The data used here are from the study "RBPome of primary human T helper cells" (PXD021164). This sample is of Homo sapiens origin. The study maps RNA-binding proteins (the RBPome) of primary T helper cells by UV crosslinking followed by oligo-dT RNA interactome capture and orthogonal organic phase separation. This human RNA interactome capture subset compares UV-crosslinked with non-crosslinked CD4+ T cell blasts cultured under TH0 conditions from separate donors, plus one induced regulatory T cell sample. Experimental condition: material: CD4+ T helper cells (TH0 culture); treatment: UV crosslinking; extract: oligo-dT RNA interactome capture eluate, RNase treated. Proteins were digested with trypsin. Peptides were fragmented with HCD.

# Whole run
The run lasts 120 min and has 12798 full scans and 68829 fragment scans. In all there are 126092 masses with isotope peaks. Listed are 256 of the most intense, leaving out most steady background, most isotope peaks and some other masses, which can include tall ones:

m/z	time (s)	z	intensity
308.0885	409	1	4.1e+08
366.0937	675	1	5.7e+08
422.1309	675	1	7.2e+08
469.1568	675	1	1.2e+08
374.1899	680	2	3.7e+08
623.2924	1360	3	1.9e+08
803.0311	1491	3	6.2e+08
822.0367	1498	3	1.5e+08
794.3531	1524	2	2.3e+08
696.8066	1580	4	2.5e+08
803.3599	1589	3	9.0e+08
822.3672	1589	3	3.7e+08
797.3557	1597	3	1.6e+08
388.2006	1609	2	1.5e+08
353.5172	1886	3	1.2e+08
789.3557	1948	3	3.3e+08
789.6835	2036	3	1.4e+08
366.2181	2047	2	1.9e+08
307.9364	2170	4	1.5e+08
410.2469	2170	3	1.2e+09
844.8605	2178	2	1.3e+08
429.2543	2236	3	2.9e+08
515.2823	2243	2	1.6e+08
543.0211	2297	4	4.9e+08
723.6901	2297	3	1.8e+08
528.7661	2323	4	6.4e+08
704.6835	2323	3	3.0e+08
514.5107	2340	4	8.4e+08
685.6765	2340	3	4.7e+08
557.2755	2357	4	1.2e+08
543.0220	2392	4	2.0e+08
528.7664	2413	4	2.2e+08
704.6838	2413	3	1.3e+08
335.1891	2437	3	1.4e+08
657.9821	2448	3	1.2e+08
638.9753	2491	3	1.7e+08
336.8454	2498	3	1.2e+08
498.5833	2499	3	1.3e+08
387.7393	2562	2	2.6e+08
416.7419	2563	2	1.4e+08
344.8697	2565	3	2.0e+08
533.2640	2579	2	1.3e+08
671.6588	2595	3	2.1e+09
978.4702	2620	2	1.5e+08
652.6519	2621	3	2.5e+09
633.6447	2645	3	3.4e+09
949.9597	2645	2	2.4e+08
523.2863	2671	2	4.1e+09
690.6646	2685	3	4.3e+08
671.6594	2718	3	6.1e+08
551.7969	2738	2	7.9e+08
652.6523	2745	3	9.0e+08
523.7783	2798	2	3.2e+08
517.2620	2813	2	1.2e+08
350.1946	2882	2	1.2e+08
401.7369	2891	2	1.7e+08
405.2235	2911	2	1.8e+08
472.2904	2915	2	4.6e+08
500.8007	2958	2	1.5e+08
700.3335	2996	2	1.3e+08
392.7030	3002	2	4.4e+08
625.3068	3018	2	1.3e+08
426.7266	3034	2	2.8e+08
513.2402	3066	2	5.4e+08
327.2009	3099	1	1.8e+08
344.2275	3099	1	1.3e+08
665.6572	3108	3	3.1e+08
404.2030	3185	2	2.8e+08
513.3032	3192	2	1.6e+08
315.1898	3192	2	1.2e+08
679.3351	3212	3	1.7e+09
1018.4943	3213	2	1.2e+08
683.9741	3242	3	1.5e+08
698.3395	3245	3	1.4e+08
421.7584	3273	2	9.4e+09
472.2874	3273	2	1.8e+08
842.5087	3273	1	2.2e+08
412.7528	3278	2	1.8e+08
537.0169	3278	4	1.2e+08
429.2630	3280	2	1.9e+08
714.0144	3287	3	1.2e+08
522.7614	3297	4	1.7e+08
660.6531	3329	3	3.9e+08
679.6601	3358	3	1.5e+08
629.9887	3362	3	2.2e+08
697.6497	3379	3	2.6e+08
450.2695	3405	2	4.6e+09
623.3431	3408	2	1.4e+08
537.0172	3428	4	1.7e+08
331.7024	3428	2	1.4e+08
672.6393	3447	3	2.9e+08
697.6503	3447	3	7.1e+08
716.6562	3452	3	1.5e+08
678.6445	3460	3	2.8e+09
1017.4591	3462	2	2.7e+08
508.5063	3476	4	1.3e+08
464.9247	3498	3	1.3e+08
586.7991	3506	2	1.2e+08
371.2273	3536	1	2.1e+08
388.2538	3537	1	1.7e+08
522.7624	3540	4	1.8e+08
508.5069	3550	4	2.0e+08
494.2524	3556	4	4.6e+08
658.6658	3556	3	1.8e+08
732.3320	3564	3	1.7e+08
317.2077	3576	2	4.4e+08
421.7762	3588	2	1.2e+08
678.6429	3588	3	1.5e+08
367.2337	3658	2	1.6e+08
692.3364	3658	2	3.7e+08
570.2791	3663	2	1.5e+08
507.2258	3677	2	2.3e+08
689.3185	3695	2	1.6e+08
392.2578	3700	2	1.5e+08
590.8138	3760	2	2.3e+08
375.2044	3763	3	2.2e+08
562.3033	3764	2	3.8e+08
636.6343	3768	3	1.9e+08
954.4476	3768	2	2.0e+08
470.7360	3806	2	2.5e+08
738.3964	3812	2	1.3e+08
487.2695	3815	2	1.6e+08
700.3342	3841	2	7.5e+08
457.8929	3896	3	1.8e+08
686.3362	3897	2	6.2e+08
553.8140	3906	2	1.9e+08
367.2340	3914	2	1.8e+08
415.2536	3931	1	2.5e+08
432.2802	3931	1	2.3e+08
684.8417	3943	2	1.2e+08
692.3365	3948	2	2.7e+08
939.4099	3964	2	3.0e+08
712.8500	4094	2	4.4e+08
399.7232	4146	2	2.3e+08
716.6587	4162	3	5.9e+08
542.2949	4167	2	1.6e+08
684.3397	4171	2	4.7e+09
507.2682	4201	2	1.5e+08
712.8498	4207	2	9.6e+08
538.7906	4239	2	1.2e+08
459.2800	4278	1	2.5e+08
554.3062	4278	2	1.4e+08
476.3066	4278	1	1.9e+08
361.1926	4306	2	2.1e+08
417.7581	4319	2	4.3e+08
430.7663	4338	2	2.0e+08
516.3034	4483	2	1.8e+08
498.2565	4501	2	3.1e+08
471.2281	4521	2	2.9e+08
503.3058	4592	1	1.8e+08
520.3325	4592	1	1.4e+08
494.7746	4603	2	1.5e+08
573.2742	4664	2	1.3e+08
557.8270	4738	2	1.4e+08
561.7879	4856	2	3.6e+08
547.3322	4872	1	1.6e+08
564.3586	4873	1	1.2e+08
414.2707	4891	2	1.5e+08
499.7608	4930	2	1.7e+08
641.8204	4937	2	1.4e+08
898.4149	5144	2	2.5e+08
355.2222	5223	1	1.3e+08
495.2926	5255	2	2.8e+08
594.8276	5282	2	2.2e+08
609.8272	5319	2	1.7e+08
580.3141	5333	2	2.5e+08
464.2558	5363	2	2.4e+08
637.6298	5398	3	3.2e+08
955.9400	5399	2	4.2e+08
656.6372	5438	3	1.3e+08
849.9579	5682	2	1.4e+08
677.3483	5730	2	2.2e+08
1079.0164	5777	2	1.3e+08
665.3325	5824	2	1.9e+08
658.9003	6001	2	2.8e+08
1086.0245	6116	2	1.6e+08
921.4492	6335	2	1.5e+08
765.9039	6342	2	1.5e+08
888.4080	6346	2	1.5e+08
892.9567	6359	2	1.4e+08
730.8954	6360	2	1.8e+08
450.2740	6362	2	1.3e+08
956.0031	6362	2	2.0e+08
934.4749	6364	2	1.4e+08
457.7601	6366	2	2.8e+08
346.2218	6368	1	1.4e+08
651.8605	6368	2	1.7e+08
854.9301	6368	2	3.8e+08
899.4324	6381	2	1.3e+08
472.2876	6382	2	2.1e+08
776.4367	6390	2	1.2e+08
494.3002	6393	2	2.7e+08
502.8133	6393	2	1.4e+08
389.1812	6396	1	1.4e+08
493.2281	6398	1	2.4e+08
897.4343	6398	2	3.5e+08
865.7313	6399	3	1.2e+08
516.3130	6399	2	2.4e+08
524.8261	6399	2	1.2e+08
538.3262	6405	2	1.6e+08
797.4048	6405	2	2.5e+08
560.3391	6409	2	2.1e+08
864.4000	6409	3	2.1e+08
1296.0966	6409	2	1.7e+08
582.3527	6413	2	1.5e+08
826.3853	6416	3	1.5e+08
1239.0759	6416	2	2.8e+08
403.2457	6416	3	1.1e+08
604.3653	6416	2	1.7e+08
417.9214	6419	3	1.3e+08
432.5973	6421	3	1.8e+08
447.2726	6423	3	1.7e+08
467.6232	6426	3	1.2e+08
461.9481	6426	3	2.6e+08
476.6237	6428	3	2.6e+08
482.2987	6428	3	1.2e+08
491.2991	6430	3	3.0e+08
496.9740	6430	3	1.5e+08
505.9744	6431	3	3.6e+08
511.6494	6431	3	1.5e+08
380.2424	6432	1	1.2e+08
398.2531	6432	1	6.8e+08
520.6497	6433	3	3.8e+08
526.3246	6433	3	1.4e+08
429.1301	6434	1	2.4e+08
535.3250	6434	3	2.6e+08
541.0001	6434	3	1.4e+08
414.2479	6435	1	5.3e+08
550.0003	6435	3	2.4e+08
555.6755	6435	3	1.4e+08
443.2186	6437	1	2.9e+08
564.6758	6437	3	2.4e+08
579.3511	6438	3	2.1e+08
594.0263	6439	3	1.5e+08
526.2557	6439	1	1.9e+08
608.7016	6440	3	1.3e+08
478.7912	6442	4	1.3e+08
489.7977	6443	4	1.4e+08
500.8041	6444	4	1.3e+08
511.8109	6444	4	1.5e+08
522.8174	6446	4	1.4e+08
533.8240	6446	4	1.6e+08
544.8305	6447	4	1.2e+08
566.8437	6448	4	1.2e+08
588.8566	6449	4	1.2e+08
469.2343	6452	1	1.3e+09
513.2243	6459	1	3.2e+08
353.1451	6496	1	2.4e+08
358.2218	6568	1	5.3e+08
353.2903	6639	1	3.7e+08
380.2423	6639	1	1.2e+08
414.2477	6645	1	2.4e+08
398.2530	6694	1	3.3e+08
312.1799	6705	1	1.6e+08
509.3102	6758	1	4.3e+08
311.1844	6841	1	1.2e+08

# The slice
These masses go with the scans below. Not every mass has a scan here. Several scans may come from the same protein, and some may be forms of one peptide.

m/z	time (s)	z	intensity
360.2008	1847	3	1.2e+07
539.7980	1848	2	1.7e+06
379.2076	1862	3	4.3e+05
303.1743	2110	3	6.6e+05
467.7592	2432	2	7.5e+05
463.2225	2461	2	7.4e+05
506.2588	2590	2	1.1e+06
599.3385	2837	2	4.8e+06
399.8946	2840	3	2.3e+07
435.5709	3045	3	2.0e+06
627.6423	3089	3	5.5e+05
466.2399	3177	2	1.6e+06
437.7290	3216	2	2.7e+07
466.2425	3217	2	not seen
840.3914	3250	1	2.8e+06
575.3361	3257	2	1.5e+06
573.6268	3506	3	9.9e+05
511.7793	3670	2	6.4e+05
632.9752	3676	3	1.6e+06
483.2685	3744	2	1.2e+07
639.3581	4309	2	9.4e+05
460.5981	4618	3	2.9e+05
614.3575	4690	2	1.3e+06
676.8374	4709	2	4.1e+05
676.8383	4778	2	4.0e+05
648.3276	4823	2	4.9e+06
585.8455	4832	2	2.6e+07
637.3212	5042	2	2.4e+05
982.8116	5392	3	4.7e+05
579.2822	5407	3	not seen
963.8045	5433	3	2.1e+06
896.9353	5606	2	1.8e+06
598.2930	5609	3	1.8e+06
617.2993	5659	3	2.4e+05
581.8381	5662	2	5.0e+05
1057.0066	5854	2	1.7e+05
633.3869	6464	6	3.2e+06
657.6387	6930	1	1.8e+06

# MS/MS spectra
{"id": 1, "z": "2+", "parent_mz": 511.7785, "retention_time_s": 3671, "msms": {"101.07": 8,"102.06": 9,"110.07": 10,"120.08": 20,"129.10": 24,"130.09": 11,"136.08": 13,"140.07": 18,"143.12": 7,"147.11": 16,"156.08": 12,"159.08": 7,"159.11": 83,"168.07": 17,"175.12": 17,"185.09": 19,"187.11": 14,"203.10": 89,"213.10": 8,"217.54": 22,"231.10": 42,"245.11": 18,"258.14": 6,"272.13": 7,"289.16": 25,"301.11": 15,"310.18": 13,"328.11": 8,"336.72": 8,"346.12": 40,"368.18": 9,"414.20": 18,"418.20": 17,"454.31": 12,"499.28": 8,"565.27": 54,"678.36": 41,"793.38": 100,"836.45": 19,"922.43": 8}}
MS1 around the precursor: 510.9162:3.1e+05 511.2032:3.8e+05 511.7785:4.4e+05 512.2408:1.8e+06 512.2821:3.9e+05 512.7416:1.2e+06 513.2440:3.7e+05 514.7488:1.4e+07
Hits:
1) SVNE(+57.02)LIYK	0.35
Protein: Large ribosomal subunit protein uL30 (RPL7, P18124), if the peptide is right
Peak annotations:
159.11 a2
129.10 y1-H2O
836.45 y6
147.11 y1
187.11 b2
136.08 immonium Y
310.18 y2
130.09 y1-NH3

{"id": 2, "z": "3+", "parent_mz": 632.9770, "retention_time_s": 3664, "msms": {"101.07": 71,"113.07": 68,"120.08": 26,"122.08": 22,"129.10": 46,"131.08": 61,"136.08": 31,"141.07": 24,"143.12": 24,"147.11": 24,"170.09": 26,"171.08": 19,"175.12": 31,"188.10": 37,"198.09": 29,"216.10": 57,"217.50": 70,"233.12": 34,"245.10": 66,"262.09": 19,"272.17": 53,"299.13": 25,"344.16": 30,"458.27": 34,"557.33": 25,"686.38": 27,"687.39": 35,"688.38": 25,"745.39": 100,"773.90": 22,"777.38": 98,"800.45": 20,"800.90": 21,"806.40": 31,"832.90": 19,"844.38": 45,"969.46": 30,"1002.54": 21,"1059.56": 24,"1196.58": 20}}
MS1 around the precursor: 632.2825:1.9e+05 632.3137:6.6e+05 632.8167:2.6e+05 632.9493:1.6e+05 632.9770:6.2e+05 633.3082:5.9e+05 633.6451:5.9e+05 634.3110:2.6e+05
Hits:
1) (+57.02)-TGQPM(+15.99)INLYTDRETGK	0.35
Protein: RNA-binding protein FUS (FUS, P35637), if the peptide is right
Peak annotations:
745.39 y13-CH4SO 2+
777.38 y13 2+
101.07 immonium Q
131.08 a1
216.10 b2
129.10 y1-H2O
188.10 a2
806.40 y7
136.08 immonium Y
969.46 y8
344.16 b3
198.09 b2-H2O
147.11 y1
1196.58 y10
832.90 y14-NH3 2+

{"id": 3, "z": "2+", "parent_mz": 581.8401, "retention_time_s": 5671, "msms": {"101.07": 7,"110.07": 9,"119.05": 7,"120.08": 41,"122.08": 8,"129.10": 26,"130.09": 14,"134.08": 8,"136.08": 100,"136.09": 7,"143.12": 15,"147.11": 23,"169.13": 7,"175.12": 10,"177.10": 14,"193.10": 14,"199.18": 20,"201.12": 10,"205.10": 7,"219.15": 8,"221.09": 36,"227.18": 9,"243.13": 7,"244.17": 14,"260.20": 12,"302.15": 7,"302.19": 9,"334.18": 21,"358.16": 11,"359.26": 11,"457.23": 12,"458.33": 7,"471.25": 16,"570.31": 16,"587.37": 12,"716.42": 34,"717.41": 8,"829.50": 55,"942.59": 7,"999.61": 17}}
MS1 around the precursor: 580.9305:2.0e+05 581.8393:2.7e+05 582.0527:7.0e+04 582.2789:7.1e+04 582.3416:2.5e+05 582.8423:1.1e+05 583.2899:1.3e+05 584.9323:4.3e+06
Hits:
1) YGIIEEVVIK	0.99
Protein: Putative RNA-binding protein 15B (RBM15B, Q8NDT2)
Peak annotations:
136.08 immonium Y
829.50 y7
221.09 b2
716.42 y6
129.10 y1-H2O
147.11 y1
334.18 b3
199.18 int II-CO
999.61 y9
471.25 int IEEV
130.09 y1-NH3
193.10 a2
457.23 int EEVV
260.20 y2
587.37 y5
359.26 y3
358.16 int EEV
227.18 int II
243.13 int IE
458.33 y4
942.59 y8

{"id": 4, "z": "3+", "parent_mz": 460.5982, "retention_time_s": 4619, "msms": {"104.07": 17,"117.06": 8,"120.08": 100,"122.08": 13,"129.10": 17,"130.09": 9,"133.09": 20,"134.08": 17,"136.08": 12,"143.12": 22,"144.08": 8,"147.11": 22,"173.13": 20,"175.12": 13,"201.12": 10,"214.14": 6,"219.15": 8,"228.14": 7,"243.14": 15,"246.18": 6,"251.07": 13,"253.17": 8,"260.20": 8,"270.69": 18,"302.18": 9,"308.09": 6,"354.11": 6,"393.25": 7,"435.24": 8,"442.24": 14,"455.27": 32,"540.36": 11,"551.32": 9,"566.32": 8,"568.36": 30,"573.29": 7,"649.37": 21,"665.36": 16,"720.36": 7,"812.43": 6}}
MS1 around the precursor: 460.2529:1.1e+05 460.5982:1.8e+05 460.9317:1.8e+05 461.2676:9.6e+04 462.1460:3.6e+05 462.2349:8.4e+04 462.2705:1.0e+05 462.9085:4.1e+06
Hits:
1) (+57.02)-LRQIFNGTFVK	0.65
Protein: Large ribosomal subunit protein uL30 (RPL7, P18124), if the peptide is right
Peak annotations:
120.08 immonium F
455.27 b3
568.36 b4
143.12 a1
147.11 y1
129.10 y1-H2O
665.36 y6
540.36 a4
551.32 y5
130.09 y1-NH3
435.24 b7-NH3 2+
393.25 y3
228.14 b3 2+
812.43 y7
246.18 y2

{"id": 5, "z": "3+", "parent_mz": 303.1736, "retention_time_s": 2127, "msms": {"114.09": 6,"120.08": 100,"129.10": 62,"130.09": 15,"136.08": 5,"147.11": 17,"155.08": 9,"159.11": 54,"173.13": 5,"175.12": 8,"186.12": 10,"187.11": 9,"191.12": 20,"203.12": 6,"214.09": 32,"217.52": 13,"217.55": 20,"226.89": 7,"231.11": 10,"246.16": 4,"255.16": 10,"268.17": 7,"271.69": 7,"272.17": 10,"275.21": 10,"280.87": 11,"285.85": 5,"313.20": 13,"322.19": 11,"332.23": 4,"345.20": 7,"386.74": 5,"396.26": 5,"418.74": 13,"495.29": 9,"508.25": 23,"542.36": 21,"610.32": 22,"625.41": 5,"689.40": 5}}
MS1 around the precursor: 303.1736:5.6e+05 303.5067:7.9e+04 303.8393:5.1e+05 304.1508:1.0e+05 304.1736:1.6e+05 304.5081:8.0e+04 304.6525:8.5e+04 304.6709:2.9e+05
Hits:
1) AFM(+15.99)GPLKK	0.99
Protein: Large ribosomal subunit protein uL3 (RPL3, P39023)
Peak annotations:
120.08 immonium F
129.10 y1-H2O
542.36 y5
191.12 a2
147.11 y1
130.09 y1-NH3
313.20 y6-CH4SO 2+
418.74 y7 2+
275.21 y2
268.17 int GPL
271.69 y5 2+
345.20 y6 2+
625.41 y6-CH4SO
689.40 y6
386.74 y7-CH4SO 2+
396.26 int GPLK

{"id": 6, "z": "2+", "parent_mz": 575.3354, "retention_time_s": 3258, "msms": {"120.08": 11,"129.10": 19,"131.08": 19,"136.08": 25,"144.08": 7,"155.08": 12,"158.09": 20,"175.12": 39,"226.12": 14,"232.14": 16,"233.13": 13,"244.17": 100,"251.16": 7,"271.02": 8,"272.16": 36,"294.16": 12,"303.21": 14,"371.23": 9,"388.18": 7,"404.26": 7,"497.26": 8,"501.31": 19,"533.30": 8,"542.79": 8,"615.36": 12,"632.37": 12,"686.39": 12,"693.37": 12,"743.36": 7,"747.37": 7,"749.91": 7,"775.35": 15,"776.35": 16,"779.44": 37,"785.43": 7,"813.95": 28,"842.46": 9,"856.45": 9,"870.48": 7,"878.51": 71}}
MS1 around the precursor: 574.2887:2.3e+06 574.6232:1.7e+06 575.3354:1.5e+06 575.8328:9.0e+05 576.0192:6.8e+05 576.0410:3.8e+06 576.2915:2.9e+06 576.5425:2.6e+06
Hits:
1) (+57.02)-TIVFVETKR	0.60
Protein: Probable ATP-dependent RNA helicase DDX5 (DDX5, P17844), if the peptide is right
Peak annotations:
244.17 a2
878.51 y7
175.12 y1
779.44 y6
272.16 b2
158.09 y1-NH3
131.08 a1
303.21 y2
632.37 y5
120.08 immonium F
371.23 b3
533.30 y4
404.26 y3

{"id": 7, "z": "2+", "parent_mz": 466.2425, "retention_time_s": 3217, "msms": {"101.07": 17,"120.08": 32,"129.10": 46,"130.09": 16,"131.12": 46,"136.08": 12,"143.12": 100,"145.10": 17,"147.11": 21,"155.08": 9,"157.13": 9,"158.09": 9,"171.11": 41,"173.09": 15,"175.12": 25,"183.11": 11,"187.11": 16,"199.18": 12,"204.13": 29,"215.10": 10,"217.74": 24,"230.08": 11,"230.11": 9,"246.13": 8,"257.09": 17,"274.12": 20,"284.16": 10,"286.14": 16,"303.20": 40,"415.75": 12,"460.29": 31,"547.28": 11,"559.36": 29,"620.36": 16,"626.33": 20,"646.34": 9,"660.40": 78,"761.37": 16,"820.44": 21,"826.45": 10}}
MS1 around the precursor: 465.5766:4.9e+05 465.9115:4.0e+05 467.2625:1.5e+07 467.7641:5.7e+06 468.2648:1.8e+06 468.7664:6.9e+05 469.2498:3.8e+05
Hits: unassigned

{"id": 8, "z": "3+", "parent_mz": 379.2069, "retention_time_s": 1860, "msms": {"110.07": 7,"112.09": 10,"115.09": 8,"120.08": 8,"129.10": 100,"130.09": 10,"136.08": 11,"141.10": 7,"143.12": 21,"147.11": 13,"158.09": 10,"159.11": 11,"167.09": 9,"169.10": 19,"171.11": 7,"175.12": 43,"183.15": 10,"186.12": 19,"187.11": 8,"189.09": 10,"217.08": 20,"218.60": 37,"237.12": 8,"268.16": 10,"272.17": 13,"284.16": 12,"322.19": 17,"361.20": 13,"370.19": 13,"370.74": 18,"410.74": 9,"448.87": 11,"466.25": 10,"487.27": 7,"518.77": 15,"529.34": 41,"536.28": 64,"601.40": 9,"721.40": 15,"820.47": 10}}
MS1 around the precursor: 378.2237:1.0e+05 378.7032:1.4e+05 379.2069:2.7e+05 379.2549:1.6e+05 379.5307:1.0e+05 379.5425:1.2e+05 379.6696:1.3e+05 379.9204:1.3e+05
Hits:
1) VSEVK(+57.02)PTYR	0.90
Protein: Transcriptional activator protein Pur-alpha (PURA, Q00577)
Peak annotations:
536.28 y4
175.12 y1
169.10 b2-H2O
518.77 y8 2+
721.40 y5
361.20 y5 2+
136.08 immonium Y
159.11 a2
820.47 y6
112.09 immonium R-NH3
466.25 y7-H2O 2+
158.09 y1-NH3
410.74 y6 2+
187.11 b2

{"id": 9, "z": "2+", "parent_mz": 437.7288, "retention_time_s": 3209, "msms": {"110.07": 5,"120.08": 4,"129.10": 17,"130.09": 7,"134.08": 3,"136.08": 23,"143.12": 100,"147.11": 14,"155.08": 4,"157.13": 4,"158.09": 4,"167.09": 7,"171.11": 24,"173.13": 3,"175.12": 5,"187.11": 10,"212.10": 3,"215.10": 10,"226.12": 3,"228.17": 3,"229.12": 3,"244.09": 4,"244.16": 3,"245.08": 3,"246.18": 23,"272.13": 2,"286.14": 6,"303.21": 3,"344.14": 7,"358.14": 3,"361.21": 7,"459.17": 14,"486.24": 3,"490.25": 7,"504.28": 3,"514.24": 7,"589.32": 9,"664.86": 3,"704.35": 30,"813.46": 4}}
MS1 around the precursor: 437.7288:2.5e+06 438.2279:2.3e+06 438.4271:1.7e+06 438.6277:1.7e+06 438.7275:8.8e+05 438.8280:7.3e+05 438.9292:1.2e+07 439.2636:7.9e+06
Hits:
1) GLDVEDVK	0.99
Protein: Probable ATP-dependent RNA helicase DDX5 (DDX5, P17844) (or a close relative)
Peak annotations:
143.12 a2
704.35 y6
171.11 b2
246.18 y2
129.10 y1-H2O
147.11 y1
459.17 int DVED
215.10 int DV
187.11 int DV-CO
589.32 y5
490.25 y4
130.09 y1-NH3
361.21 y3
344.14 int DVE
286.14 b3
245.08 int ED
229.12 int LD
228.17 y2-H2O

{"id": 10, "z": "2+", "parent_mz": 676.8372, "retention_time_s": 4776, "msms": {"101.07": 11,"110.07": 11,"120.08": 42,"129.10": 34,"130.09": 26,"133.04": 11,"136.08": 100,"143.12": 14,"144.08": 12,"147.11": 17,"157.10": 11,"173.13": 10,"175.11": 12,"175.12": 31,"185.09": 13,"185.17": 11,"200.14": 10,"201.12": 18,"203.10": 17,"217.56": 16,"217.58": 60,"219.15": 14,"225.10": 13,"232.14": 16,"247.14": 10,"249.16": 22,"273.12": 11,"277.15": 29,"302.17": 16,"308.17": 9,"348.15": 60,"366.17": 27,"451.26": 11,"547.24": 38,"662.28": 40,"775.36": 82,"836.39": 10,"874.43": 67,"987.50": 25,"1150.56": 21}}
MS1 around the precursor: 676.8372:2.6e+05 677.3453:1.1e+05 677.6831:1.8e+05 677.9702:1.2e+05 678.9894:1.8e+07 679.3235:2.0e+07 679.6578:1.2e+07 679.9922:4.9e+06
Hits:
1) TTYLVLDE(+57.02)ADR	0.55
2) TTYLVLDEAD(+57.02)R	0.15
Protein: Probable ATP-dependent RNA helicase DDX5 (DDX5, P17844), if the peptide is right
Peak annotations (top candidate):
136.08 immonium Y
775.36 y6
874.43 y7
348.15 b3-H2O
662.28 y5
547.24 y4
175.12 y1
277.15 int YL
366.17 b3
987.50 y8
249.16 int YL-CO
1150.56 y9
203.10 b2
185.09 b2-H2O
175.11 a2
273.12 y2-NH3

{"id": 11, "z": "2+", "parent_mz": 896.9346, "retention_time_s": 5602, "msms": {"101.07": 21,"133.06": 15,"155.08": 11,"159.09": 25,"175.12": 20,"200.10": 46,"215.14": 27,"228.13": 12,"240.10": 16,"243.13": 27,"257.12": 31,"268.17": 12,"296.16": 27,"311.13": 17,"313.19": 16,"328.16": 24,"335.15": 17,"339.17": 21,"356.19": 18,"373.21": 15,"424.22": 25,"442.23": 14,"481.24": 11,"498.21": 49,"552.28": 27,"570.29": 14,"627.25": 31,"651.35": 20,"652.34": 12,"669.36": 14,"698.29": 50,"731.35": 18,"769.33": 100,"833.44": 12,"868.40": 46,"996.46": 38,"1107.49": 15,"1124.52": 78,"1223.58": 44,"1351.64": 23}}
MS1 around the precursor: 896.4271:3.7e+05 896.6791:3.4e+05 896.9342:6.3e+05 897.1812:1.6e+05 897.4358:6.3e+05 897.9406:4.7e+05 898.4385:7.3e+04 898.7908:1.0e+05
Hits:
1) ELAQQVQQVAAEYC(+57.02)R	0.99
Protein: Probable ATP-dependent RNA helicase DDX5 (DDX5, P17844)
Peak annotations:
769.33 y6
1124.52 y9
698.29 y5
498.21 y3
868.40 y7
200.10 int AQ
1223.58 y10
996.46 y8
627.25 y4
257.12 int QQ
243.13 b2
296.16 b3-H2O
215.14 a2
552.28 b5-H2O
424.22 b4-H2O
328.16 int AQQ
1351.64 y11
101.07 immonium Q
651.35 b6-H2O
175.12 y1
356.19 int QQV
731.35 y12-H2O 2+
335.15 y2
313.19 int LAQ
1107.49 y9-NH3
442.23 b4
570.29 b5
669.36 b6
228.13 int QV

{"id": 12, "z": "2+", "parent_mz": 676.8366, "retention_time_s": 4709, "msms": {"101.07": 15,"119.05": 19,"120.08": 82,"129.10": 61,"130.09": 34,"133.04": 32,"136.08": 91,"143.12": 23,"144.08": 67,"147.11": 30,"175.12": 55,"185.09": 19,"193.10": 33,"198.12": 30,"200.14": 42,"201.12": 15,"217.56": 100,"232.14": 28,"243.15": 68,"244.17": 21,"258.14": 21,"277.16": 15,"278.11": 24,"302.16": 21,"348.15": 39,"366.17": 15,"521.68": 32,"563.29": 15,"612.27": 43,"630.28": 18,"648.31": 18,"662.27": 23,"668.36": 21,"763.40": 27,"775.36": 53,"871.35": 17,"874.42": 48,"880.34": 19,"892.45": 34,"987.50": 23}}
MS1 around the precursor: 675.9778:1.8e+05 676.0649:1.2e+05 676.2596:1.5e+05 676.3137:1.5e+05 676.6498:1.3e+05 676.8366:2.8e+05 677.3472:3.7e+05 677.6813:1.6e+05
Hits:
1) TTYLVLDE(+57.02)ADR	0.25
2) TTYLVLDEAD(+57.02)R	0.25
3) TTYLVLD(+57.02)EADR	0.25
Protein: Probable ATP-dependent RNA helicase DDX5 (DDX5, P17844), if the peptide is right
Peak annotations (top candidate):
136.08 immonium Y
175.12 y1
775.36 y6
874.42 y7
348.15 b3-H2O
987.50 y8
662.27 y5
185.09 b2-H2O
366.17 b3

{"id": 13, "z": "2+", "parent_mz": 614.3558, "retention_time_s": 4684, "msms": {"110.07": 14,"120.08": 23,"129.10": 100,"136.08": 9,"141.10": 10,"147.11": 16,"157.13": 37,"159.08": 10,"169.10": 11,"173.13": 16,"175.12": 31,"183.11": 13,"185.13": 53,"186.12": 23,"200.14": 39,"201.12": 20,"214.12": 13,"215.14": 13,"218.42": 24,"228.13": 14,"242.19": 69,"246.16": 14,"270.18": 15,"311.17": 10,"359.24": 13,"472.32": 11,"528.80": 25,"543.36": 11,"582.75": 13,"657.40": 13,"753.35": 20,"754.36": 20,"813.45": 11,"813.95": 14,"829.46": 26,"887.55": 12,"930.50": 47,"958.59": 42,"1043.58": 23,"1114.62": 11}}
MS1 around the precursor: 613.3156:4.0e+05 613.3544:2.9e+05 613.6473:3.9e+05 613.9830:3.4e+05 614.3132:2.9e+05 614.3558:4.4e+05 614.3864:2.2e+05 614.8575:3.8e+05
Hits:
1) IALTD(+57.02)NALIAR	0.90
Protein: Large ribosomal subunit protein uL30 (RPL7, P18124)
Peak annotations:
185.13 b2
930.50 y8
157.13 a2
175.12 y1
829.46 y7
1043.58 y9
246.16 y2
359.24 y3
657.40 y6
1114.62 y10
472.32 y4
543.36 y5

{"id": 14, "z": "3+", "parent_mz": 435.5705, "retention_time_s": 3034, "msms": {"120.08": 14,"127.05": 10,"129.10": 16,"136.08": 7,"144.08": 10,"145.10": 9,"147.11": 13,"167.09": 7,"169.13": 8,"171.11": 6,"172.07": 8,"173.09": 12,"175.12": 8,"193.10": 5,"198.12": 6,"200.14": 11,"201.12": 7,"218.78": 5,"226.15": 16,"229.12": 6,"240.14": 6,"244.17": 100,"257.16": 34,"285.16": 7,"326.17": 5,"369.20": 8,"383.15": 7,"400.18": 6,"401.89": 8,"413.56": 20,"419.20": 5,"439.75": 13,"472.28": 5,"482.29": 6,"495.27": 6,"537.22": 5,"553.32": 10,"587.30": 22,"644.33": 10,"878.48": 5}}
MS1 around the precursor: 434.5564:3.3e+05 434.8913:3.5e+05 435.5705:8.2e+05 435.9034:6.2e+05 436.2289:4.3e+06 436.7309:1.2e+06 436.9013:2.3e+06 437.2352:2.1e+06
Hits:
1) TPVEPEVAIH(+57.02)R	0.40
Protein: Small ribosomal subunit protein uS10 (RPS20, P60866), if the peptide is right
Peak annotations:
439.75 y7 2+
553.32 y4
401.89 y10 3+
175.12 y1
369.20 y2
171.11 a2
482.29 y3
878.48 y7

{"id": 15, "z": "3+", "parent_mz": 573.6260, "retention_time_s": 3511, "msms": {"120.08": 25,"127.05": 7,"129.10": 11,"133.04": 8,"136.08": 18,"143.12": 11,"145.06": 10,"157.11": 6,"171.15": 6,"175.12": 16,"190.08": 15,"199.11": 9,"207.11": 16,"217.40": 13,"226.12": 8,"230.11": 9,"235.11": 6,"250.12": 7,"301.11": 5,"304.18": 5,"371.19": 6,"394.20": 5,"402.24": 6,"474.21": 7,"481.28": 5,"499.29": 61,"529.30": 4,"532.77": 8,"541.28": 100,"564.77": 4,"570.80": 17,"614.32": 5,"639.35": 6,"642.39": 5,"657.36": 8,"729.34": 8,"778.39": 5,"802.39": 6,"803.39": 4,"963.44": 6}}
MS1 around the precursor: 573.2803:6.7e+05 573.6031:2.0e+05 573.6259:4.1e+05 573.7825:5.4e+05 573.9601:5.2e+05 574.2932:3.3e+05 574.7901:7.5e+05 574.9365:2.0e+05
Hits:
1) LKGE(+57.02)ATVSFDDPPSAK	0.25
2) (+57.02)-LKGEATVSFDDPPSAK	0.10
Protein: RNA-binding protein FUS (FUS, P35637), if the peptide is right
Peak annotations (top candidate):
499.29 y5
120.08 immonium F
129.10 y1-H2O
657.36 b6
729.34 y7
639.35 b6-H2O
402.24 y4
963.44 y9
614.32 y6
481.28 y5-H2O
803.39 y15 2+

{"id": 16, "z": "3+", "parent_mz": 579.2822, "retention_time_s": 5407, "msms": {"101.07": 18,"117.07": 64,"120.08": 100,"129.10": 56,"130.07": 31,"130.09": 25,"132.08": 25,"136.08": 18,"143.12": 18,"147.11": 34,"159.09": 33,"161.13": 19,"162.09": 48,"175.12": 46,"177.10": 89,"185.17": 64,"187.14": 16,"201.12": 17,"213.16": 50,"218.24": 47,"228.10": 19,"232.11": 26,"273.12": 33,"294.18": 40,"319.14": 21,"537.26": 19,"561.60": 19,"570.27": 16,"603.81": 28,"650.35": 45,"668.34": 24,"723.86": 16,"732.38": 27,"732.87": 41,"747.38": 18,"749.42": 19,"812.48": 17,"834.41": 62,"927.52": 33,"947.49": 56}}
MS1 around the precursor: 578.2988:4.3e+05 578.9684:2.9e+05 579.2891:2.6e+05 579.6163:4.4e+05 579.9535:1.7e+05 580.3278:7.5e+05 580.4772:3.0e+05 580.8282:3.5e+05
Hits:
1) (+57.02)-SQQERDWVLNEFK	0.70
Protein: Probable ATP-dependent RNA helicase DDX5 (DDX5, P17844), if the peptide is right
Peak annotations:
120.08 immonium F
117.07 a1
129.10 y1-H2O
650.35 y5
294.18 y2
147.11 y1
159.09 immonium W
273.12 b2
603.81 y9 2+
732.38 y11 2+
130.09 y1-NH3
668.34 y10 2+
749.42 y6
537.26 y4
101.07 immonium Q
723.86 y11-NH3 2+

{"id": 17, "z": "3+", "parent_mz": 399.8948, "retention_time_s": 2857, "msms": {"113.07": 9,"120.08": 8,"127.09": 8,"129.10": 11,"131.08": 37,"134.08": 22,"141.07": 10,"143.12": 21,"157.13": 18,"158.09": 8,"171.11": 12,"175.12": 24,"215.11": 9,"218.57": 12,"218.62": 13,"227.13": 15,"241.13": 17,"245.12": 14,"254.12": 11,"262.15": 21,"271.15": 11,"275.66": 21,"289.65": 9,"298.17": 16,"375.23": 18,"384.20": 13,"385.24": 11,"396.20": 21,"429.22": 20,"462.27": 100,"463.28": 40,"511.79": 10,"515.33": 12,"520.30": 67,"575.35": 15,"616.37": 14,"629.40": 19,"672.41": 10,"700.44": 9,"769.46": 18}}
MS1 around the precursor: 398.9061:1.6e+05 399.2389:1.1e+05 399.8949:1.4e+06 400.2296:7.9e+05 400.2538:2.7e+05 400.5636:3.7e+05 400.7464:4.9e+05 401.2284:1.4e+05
Hits:
1) (+57.02)-TNRPPLSLSR	0.90
Protein: Large ribosomal subunit protein eL18 (RPL18, Q07020)
Peak annotations:
462.27 y4
520.30 y9 2+
463.28 y8 2+
131.08 a1
175.12 y1
262.15 y2
429.22 b3
375.23 y3
769.46 y7
575.35 y5
245.12 a2
385.24 y7 2+
271.15 int NR
672.41 y6
511.79 y9-NH3 2+
215.11 b3 2+
158.09 y1-NH3

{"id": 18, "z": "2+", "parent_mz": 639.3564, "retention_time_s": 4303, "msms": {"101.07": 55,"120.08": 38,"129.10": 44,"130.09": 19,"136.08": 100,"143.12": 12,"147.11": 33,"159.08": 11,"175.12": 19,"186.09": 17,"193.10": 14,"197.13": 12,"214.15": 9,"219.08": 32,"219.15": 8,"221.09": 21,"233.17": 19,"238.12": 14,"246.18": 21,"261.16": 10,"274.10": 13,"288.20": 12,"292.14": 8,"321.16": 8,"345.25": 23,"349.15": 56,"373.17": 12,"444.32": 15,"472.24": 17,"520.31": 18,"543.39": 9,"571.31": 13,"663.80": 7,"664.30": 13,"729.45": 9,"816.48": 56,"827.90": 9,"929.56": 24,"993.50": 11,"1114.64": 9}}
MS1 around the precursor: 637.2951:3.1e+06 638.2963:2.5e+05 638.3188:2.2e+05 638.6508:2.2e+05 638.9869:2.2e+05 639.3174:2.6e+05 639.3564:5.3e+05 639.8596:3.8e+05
Hits:
1) YGQISE(+57.02)VVVVK	0.90
Protein: Cold-inducible RNA-binding protein (CIRBP, Q14011)
Peak annotations:
136.08 immonium Y
349.15 b3
816.48 y7
101.07 immonium Q
129.10 y1-H2O
147.11 y1
929.56 y8
345.25 y3
221.09 b2
246.18 y2
130.09 y1-NH3
520.31 y9-H2O 2+
472.24 int SE(+57.02)VV
186.09 int GQ
444.32 y4
193.10 a2
274.10 int SE(+57.02)
373.17 int SE(+57.02)V
1114.64 y10
729.45 y6
543.39 y5
321.16 a3

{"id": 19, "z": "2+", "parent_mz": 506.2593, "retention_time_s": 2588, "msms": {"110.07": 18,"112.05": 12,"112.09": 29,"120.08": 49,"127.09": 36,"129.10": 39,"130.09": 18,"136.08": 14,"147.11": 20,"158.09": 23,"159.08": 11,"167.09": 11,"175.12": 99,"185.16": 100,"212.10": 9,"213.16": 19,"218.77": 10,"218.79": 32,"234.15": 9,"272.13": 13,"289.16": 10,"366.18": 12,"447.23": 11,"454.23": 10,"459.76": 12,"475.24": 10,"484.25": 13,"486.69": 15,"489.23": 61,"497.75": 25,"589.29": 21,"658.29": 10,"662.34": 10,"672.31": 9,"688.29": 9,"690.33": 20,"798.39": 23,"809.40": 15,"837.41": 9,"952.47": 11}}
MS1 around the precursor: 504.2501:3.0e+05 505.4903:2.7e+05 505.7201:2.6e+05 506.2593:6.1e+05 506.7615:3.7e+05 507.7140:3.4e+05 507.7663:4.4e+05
Hits:
1) (+57.02)-RGGFNTFR	0.60
Protein: Probable ATP-dependent RNA helicase DDX5 (DDX5, P17844), if the peptide is right
Peak annotations:
175.12 y1
120.08 immonium F
112.09 immonium R-NH3
497.75 p-NH3 2+
798.39 y7
158.09 y1-NH3
589.29 b5
690.33 b6
662.34 a6
475.24 b4

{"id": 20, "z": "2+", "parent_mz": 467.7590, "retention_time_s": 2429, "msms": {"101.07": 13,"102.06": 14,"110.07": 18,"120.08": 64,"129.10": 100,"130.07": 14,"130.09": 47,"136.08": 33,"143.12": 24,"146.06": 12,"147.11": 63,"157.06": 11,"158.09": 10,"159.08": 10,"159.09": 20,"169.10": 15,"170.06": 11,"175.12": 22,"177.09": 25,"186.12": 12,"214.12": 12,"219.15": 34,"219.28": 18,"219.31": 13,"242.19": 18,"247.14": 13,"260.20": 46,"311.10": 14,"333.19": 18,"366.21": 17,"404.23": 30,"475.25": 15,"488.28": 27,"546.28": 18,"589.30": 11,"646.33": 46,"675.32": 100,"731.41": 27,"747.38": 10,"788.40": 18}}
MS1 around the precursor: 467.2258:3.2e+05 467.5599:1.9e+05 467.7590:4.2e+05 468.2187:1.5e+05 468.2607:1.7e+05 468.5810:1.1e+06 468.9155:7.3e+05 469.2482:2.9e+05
Hits:
1) (+57.02)-RNFAELK	0.65
Protein: Large ribosomal subunit protein uL30 (RPL7, P18124), if the peptide is right
Peak annotations:
675.32 b5
129.10 y1-H2O
120.08 immonium F
147.11 y1
130.09 y1-NH3
260.20 y2
242.19 y2-H2O
546.28 b4
788.40 b6
102.06 immonium E

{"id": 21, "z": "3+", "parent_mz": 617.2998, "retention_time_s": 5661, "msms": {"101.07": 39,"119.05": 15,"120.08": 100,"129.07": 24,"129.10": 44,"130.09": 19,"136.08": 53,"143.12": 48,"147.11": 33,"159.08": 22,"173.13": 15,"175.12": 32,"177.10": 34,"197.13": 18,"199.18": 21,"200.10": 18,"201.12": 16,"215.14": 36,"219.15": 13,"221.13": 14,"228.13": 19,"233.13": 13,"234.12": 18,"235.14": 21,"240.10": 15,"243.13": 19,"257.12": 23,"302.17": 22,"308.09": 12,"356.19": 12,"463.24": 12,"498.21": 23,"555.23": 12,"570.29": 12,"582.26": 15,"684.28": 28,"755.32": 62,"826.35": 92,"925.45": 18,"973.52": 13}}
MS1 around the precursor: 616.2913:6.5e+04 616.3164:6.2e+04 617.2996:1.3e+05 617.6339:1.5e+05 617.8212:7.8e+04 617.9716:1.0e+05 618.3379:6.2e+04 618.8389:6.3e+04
Compared with scan 11, this peptide measures about 57.02 Da heavier. Shared peaks include scan 11's b2, b5, y1 and y3. Shifted by that mass: that scan's y4 to 684.28, y5 to 755.32, y6 to 826.35.
Hits:
1) ELAQQVQQVAAE(+57.02)YC(+57.02)R	0.75
Protein: Probable ATP-dependent RNA helicase DDX5 (DDX5, P17844), if the peptide is right
Peak annotations:
826.35 y6
755.32 y5
136.08 immonium Y
101.07 immonium Q
215.14 a2
175.12 y1
684.28 y4
498.21 y3
243.13 b2
925.45 p 2+
582.26 y9-H2O 2+
356.19 int QQV
570.29 b5

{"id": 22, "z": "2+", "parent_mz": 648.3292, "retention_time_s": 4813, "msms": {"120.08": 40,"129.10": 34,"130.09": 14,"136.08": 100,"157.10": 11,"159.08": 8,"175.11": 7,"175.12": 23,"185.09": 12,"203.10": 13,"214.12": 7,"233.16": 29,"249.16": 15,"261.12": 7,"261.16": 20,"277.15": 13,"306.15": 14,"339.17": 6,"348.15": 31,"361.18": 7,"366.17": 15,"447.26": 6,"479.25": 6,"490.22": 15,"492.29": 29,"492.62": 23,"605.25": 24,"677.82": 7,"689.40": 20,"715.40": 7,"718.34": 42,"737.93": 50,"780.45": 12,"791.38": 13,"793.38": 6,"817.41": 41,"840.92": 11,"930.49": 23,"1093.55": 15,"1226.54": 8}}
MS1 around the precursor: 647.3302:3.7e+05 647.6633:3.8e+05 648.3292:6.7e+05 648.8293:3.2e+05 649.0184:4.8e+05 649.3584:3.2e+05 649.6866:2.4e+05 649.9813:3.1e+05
Hits:
1) TTYLVLDEADR	0.99
Protein: Probable ATP-dependent RNA helicase DDX5 (DDX5, P17844)
Peak annotations:
136.08 immonium Y
718.34 y6
817.41 y7
348.15 b3-H2O
605.25 y5
930.49 y8
175.12 y1
490.22 y4
249.16 int YL-CO
366.17 b3
1093.55 y9
277.15 int YL
203.10 b2
185.09 b2-H2O
361.18 y3
175.11 a2
479.25 b4

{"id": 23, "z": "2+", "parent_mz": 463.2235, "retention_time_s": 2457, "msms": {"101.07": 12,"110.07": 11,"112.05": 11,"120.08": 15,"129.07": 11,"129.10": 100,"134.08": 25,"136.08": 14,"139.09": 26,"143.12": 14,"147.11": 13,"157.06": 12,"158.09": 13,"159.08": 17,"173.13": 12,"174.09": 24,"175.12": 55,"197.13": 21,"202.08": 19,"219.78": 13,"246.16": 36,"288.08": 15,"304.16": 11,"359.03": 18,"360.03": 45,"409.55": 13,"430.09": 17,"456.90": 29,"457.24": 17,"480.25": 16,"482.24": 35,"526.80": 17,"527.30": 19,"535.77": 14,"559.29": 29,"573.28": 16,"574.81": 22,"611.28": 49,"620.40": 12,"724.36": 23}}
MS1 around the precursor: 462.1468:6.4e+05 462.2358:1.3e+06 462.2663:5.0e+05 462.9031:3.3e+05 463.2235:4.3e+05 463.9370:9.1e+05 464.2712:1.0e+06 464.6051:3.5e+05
Hits:
1) NSLEGYSR	0.99
Protein: Putative RNA-binding protein 15B (RBM15B, Q8NDT2)
Peak annotations:
175.12 y1
611.28 y5
482.24 y4
174.09 a2
724.36 y6
202.08 b2
136.08 immonium Y
158.09 y1-NH3

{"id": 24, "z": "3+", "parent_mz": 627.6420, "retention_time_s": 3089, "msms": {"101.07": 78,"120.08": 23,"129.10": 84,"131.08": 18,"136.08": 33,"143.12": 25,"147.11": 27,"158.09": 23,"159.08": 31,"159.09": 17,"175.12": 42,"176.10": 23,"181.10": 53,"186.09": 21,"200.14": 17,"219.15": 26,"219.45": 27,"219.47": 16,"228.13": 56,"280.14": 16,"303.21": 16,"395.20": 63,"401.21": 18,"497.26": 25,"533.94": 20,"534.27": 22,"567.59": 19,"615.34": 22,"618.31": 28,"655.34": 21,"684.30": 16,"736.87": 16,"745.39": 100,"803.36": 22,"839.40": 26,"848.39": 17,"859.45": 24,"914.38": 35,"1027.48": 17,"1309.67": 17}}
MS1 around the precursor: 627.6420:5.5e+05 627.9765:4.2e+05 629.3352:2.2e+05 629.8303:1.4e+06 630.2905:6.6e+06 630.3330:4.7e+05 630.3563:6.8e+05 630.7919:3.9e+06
Hits:
1) (+57.02)-TGQPMINLYTDRETGK	0.20
2) TGQPM(+57.02)INLYTDRETGK	0.05
Protein: RNA-binding protein FUS (FUS, P35637), if the peptide is right
Peak annotations (top candidate):
129.10 y1-H2O
101.07 immonium Q
136.08 immonium Y
159.08 b1
147.11 y1
839.40 b14 2+
655.34 y11 2+
131.08 a1
1309.67 y11

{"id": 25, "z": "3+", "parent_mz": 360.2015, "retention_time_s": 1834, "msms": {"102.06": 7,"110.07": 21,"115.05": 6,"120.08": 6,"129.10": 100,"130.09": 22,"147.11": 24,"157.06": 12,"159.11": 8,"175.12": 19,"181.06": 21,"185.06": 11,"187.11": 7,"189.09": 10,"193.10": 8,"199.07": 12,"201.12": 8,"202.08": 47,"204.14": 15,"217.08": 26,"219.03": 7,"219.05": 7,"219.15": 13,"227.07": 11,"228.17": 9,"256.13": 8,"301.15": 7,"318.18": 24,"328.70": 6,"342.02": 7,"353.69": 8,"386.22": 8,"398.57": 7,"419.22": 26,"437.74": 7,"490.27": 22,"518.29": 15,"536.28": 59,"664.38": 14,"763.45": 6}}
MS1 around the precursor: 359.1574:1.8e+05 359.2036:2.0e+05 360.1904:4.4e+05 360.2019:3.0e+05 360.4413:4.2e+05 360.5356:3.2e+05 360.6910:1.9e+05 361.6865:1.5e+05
Relative to scan 8, the neutral mass is about 57.02 Da lighter. Shared peaks include that scan's b2, y1 and y4. Shifted by that mass, divided by the ion's charge: that scan's y5 to 664.38, y6 to 763.45, y8 2+ to 490.27.
Hits:
1) VSEVKPTYR	0.99
Protein: Transcriptional activator protein Pur-alpha (PURA, Q00577)
Peak annotations:
536.28 y4
490.27 y8 2+
175.12 y1
664.38 y5
159.11 a2
102.06 immonium E
187.11 b2
437.74 y7-H2O 2+
763.45 y6

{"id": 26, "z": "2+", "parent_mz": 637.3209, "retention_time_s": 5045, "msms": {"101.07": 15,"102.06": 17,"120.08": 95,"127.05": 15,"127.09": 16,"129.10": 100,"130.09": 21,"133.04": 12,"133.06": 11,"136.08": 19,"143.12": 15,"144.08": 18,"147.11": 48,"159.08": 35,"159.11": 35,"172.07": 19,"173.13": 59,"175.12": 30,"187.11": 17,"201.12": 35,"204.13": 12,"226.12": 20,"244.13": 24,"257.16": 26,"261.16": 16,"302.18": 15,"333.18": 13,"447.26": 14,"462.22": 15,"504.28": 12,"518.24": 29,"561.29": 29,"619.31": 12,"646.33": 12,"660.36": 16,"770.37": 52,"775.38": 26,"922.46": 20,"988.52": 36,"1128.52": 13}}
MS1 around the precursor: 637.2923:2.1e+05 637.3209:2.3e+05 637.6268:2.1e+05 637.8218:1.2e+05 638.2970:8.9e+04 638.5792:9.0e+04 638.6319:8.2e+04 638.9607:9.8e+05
Hits:
1) (+57.02)-RFFFDVGSNK	0.35
Protein: Transcriptional activator protein Pur-alpha (PURA, Q00577), if the peptide is right
Peak annotations:
129.10 y1-H2O
120.08 immonium F
770.37 b5
147.11 y1
244.13 y2-NH3
130.09 y1-NH3
261.16 y2
504.28 y5
619.31 y6

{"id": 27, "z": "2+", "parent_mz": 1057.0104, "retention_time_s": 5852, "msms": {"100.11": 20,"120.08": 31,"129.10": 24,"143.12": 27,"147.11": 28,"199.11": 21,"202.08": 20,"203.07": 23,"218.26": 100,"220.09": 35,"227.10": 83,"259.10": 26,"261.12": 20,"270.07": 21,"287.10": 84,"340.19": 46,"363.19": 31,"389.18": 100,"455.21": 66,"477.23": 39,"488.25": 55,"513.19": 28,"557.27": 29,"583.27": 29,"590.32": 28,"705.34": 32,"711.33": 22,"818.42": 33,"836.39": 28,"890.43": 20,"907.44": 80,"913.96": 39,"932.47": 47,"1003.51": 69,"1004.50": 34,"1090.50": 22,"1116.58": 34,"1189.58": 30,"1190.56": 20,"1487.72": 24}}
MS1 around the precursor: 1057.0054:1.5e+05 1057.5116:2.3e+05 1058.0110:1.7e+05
Hits:
1) (+57.02)-NDPELDQQLANLDLNSEK	0.40
2) ND(+57.02)PELDQQLANLDLNSEK	0.35
Protein: ATP-dependent RNA helicase DDX3Y (DDX3Y, O15523), if the peptide is right
Peak annotations (top candidate):
287.10 b2
1003.51 y9
455.21 int DPEL
932.47 y8
340.19 int PEL
477.23 y4
913.96 y16 2+
818.42 y7
705.34 y6
363.19 y3
583.27 int PELDQ
147.11 y1
590.32 y5
259.10 a2
129.10 y1-H2O
711.33 int PELDQQ
270.07 b2-NH3

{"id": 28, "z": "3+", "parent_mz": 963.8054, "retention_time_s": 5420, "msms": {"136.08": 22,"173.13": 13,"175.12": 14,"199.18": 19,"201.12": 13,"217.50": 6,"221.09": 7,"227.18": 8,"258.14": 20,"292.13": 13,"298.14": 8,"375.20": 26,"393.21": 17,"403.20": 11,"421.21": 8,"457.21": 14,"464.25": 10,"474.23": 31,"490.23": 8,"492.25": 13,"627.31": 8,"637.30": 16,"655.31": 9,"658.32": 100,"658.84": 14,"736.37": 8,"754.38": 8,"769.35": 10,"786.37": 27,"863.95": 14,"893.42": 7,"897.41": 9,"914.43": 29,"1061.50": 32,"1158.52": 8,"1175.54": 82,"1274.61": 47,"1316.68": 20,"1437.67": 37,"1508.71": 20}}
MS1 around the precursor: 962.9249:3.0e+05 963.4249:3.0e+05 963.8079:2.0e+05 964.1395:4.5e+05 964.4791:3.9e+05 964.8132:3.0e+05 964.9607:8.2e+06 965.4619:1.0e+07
Hits:
1) LIDDYGVEEEPAELPEGTSLTVDNKR	0.60
Protein: Transcriptional activator protein Pur-alpha (PURA, Q00577), if the peptide is right
Peak annotations:
1274.61 y23 2+
136.08 immonium Y
1316.68 y12
199.18 a2
175.12 y1
658.84 y12 2+
863.95 y16 2+
227.18 b2

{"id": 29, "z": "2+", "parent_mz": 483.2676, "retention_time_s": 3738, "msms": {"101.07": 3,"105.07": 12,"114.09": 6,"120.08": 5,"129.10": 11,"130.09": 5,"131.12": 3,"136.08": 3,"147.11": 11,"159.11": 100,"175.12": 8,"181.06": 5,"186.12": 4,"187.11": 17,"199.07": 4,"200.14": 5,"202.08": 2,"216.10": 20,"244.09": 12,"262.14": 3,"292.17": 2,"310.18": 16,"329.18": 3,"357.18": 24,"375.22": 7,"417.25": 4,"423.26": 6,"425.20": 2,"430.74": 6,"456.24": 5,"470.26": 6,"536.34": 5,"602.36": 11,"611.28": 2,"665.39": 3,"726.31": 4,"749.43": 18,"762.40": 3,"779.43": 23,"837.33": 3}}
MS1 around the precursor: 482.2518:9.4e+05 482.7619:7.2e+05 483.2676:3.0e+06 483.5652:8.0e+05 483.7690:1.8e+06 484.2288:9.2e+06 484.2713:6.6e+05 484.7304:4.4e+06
Hits:
1) SVNELIYK	0.99
Protein: Large ribosomal subunit protein uL30 (RPL7, P18124)
Peak annotations:
159.11 a2
357.18 int NEL
779.43 y6
216.10 int NE-CO
187.11 b2
310.18 y2
244.09 int NE
147.11 y1
129.10 y1-H2O
470.26 int NELI
423.26 y3
536.34 y4
130.09 y1-NH3
762.40 y6-NH3
136.08 immonium Y
665.39 y5
292.17 y2-H2O

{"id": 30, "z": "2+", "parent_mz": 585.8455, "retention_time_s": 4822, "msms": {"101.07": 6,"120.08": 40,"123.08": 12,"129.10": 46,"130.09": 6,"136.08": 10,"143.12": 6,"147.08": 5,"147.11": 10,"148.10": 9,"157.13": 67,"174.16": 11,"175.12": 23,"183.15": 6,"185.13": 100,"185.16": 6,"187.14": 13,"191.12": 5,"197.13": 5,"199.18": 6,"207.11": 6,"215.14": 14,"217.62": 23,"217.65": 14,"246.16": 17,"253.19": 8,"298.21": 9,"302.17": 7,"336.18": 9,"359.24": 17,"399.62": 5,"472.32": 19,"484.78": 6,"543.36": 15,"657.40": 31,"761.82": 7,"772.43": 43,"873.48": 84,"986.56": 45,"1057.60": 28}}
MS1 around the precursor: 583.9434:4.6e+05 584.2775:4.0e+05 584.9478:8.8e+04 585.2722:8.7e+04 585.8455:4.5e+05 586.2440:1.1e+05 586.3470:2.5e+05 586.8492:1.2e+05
Against scan 13, the neutral mass is about 57.02 Da lighter. The peaks in common include scan 13's b2, y1, y2, y3, y4, y5 and y6. Shifted by that mass: that scan's y7 to 772.43, y8 to 873.48, y9 to 986.56, y10 to 1057.60.
Hits:
1) IALTDNALIAR	0.99
Protein: Large ribosomal subunit protein uL30 (RPL7, P18124)
Peak annotations:
185.13 b2
873.48 y8
157.13 a2
986.56 y9
772.43 y7
657.40 y6
1057.60 y10
175.12 y1
472.32 y4
246.16 y2
359.24 y3
543.36 y5
215.14 int LT
187.14 int LT-CO
298.21 b3
484.78 y9-H2O 2+
197.13 int LT-H2O

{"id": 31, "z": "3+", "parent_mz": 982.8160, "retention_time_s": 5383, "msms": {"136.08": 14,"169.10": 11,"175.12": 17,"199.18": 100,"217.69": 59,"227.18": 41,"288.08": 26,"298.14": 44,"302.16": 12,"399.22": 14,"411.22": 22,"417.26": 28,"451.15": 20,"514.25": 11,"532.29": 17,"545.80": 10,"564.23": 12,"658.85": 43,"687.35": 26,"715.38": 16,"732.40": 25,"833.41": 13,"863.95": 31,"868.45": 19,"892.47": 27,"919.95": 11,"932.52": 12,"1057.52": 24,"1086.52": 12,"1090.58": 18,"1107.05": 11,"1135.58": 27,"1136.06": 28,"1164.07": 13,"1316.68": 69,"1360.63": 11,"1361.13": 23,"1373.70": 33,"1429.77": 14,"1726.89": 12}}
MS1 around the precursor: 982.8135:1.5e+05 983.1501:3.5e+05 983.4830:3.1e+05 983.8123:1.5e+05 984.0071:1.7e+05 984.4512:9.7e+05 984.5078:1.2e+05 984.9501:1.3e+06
Hits:
1) LID(+57.02)DYGVEEEPAELPEGTSLTVDNKR	0.80
2) LIDD(+57.02)YGVEEEPAELPEGTSLTVDNKR	0.10
Protein: Transcriptional activator protein Pur-alpha (PURA, Q00577)
Peak annotations (top candidate):
199.18 a2
1316.68 y12
298.14 int EPA
658.85 y12 2+
227.18 b2
863.95 y16 2+
417.26 y3
288.08 int D(+57.02)D
732.40 y6
1057.52 y19 2+
1361.13 y24 2+ 13C
411.22 int PAEL
451.15 int D(+57.02)DY
1090.58 y10
532.29 y4
175.12 y1
715.38 y13 2+
399.22 b3
1429.77 y13
136.08 immonium Y
833.41 b7
932.52 y8
564.23 int ID(+57.02)DY
1726.89 y16
169.10 int PA
514.25 b4
1107.05 y20 2+
1360.63 y24 2+
919.95 y17-NH3 2+
545.80 y10 2+

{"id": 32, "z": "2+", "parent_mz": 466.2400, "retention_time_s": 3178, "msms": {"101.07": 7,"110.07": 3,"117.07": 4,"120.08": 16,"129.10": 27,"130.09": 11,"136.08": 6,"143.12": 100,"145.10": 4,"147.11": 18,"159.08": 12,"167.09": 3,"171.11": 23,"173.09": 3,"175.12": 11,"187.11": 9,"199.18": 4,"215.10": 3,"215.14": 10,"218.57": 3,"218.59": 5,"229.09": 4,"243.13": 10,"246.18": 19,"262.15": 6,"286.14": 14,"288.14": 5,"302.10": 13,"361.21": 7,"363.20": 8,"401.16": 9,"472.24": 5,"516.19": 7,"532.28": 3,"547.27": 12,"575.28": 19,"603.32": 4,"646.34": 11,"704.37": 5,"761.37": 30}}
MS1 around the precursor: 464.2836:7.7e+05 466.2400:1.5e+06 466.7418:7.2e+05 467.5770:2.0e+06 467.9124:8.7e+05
Against scan 9, this peptide measures about 57.02 Da heavier. Shared peaks include scan 9's b2, b3, y1, y2 and y3. Moved by the same mass: that scan's y4 to 547.27, y5 to 646.34, y6 to 761.37.
Hits:
1) GLDVE(+57.02)DVK	0.70
Protein: Probable ATP-dependent RNA helicase DDX5 (DDX5, P17844) (or a close relative), if the peptide is right
Peak annotations:
143.12 a2
761.37 y6
129.10 y1-H2O
171.11 b2
246.18 y2
147.11 y1
286.14 b3
302.10 int E(+57.02)D
547.27 y4
130.09 y1-NH3
646.34 y5
401.16 int DVE(+57.02)
187.11 int DV-CO
516.19 int DVE(+57.02)D
361.21 y3
215.10 int DV

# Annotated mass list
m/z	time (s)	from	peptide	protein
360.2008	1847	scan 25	VSEVKPTYR	PURA
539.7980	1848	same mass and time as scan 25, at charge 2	VSEVKPTYR	PURA
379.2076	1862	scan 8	VSEVK(+57.02)PTYR	PURA
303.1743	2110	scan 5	AFM(+15.99)GPLKK	RPL3
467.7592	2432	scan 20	(+57.02)-RNFAELK (uncertain)	RPL7, if the peptide is right
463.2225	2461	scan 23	NSLEGYSR	RBM15B
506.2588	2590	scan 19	(+57.02)-RGGFNTFR (uncertain)	DDX5, if the peptide is right
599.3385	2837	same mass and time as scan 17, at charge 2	(+57.02)-TNRPPLSLSR	RPL18
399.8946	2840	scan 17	(+57.02)-TNRPPLSLSR	RPL18
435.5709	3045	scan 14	TPVEPEVAIH(+57.02)R (only a guess)	RPS20, if the peptide is right
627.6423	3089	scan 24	(+57.02)-TGQPMINLYTDRETGK (only a guess)	FUS, if the peptide is right
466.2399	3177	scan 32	GLDVE(+57.02)DVK (uncertain)	DDX5 (or a close relative), if the peptide is right
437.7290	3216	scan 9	GLDVEDVK	DDX5 (or a close relative)
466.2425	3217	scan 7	unknown	-
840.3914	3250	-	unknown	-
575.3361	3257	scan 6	(+57.02)-TIVFVETKR (uncertain)	DDX5, if the peptide is right
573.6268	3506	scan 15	LKGE(+57.02)ATVSFDDPPSAK (only a guess)	FUS, if the peptide is right
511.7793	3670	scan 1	SVNE(+57.02)LIYK (only a guess)	RPL7, if the peptide is right
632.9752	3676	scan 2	(+57.02)-TGQPM(+15.99)INLYTDRETGK (only a guess)	FUS, if the peptide is right
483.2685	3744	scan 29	SVNELIYK	RPL7
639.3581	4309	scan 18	YGQISE(+57.02)VVVVK	CIRBP
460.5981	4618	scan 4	(+57.02)-LRQIFNGTFVK (uncertain)	RPL7, if the peptide is right
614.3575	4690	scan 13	IALTD(+57.02)NALIAR	RPL7
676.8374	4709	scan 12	TTYLVLDE(+57.02)ADR (only a guess)	DDX5, if the peptide is right
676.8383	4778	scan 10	TTYLVLDE(+57.02)ADR (uncertain)	DDX5, if the peptide is right
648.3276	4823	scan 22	TTYLVLDEADR	DDX5
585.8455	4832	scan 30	IALTDNALIAR	RPL7
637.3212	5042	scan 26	(+57.02)-RFFFDVGSNK (only a guess)	PURA, if the peptide is right
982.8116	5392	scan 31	LID(+57.02)DYGVEEEPAELPEGTSLTVDNKR (site uncertain)	PURA
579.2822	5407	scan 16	(+57.02)-SQQERDWVLNEFK (uncertain)	DDX5, if the peptide is right
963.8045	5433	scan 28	LIDDYGVEEEPAELPEGTSLTVDNKR (uncertain)	PURA, if the peptide is right
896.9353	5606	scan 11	ELAQQVQQVAAEYC(+57.02)R	DDX5
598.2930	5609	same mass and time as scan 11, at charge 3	ELAQQVQQVAAEYC(+57.02)R	DDX5
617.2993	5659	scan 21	ELAQQVQQVAAE(+57.02)YC(+57.02)R (uncertain)	DDX5, if the peptide is right
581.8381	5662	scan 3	YGIIEEVVIK	RBM15B
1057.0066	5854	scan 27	(+57.02)-NDPELDQQLANLDLNSEK (only a guess)	DDX3Y, if the peptide is right
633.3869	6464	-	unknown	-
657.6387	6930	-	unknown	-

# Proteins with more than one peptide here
- Scans 3 and 23: 2 peptides of Putative RNA-binding protein 15B (RBM15B, Q8NDT2). These scans cover residues 360-369 and 561-568 of its 890 residues.
- Scans 8, 25 and 31: 2 peptides of Transcriptional activator protein Pur-alpha (PURA, Q00577). These scans cover residues 205-230 and 246-254 of its 322 residues. Scans 26 and 28 may belong here too.
- Scans 9, 11 and 22: 3 peptides of Probable ATP-dependent RNA helicase DDX5 (DDX5, P17844). These scans cover residues 178-192, 242-252 and 404-411 of its 614 residues. 1 of the peptides could also come from a close relative. Scans 6, 10, 12, 16, 19, 21 and 32 may belong here too.
- Scans 13, 29 and 30: 2 peptides of Large ribosomal subunit protein uL30 (RPL7, P18124). These scans cover residues 149-156 and 167-177 of its 248 residues. Scans 1, 4 and 20 may belong here too.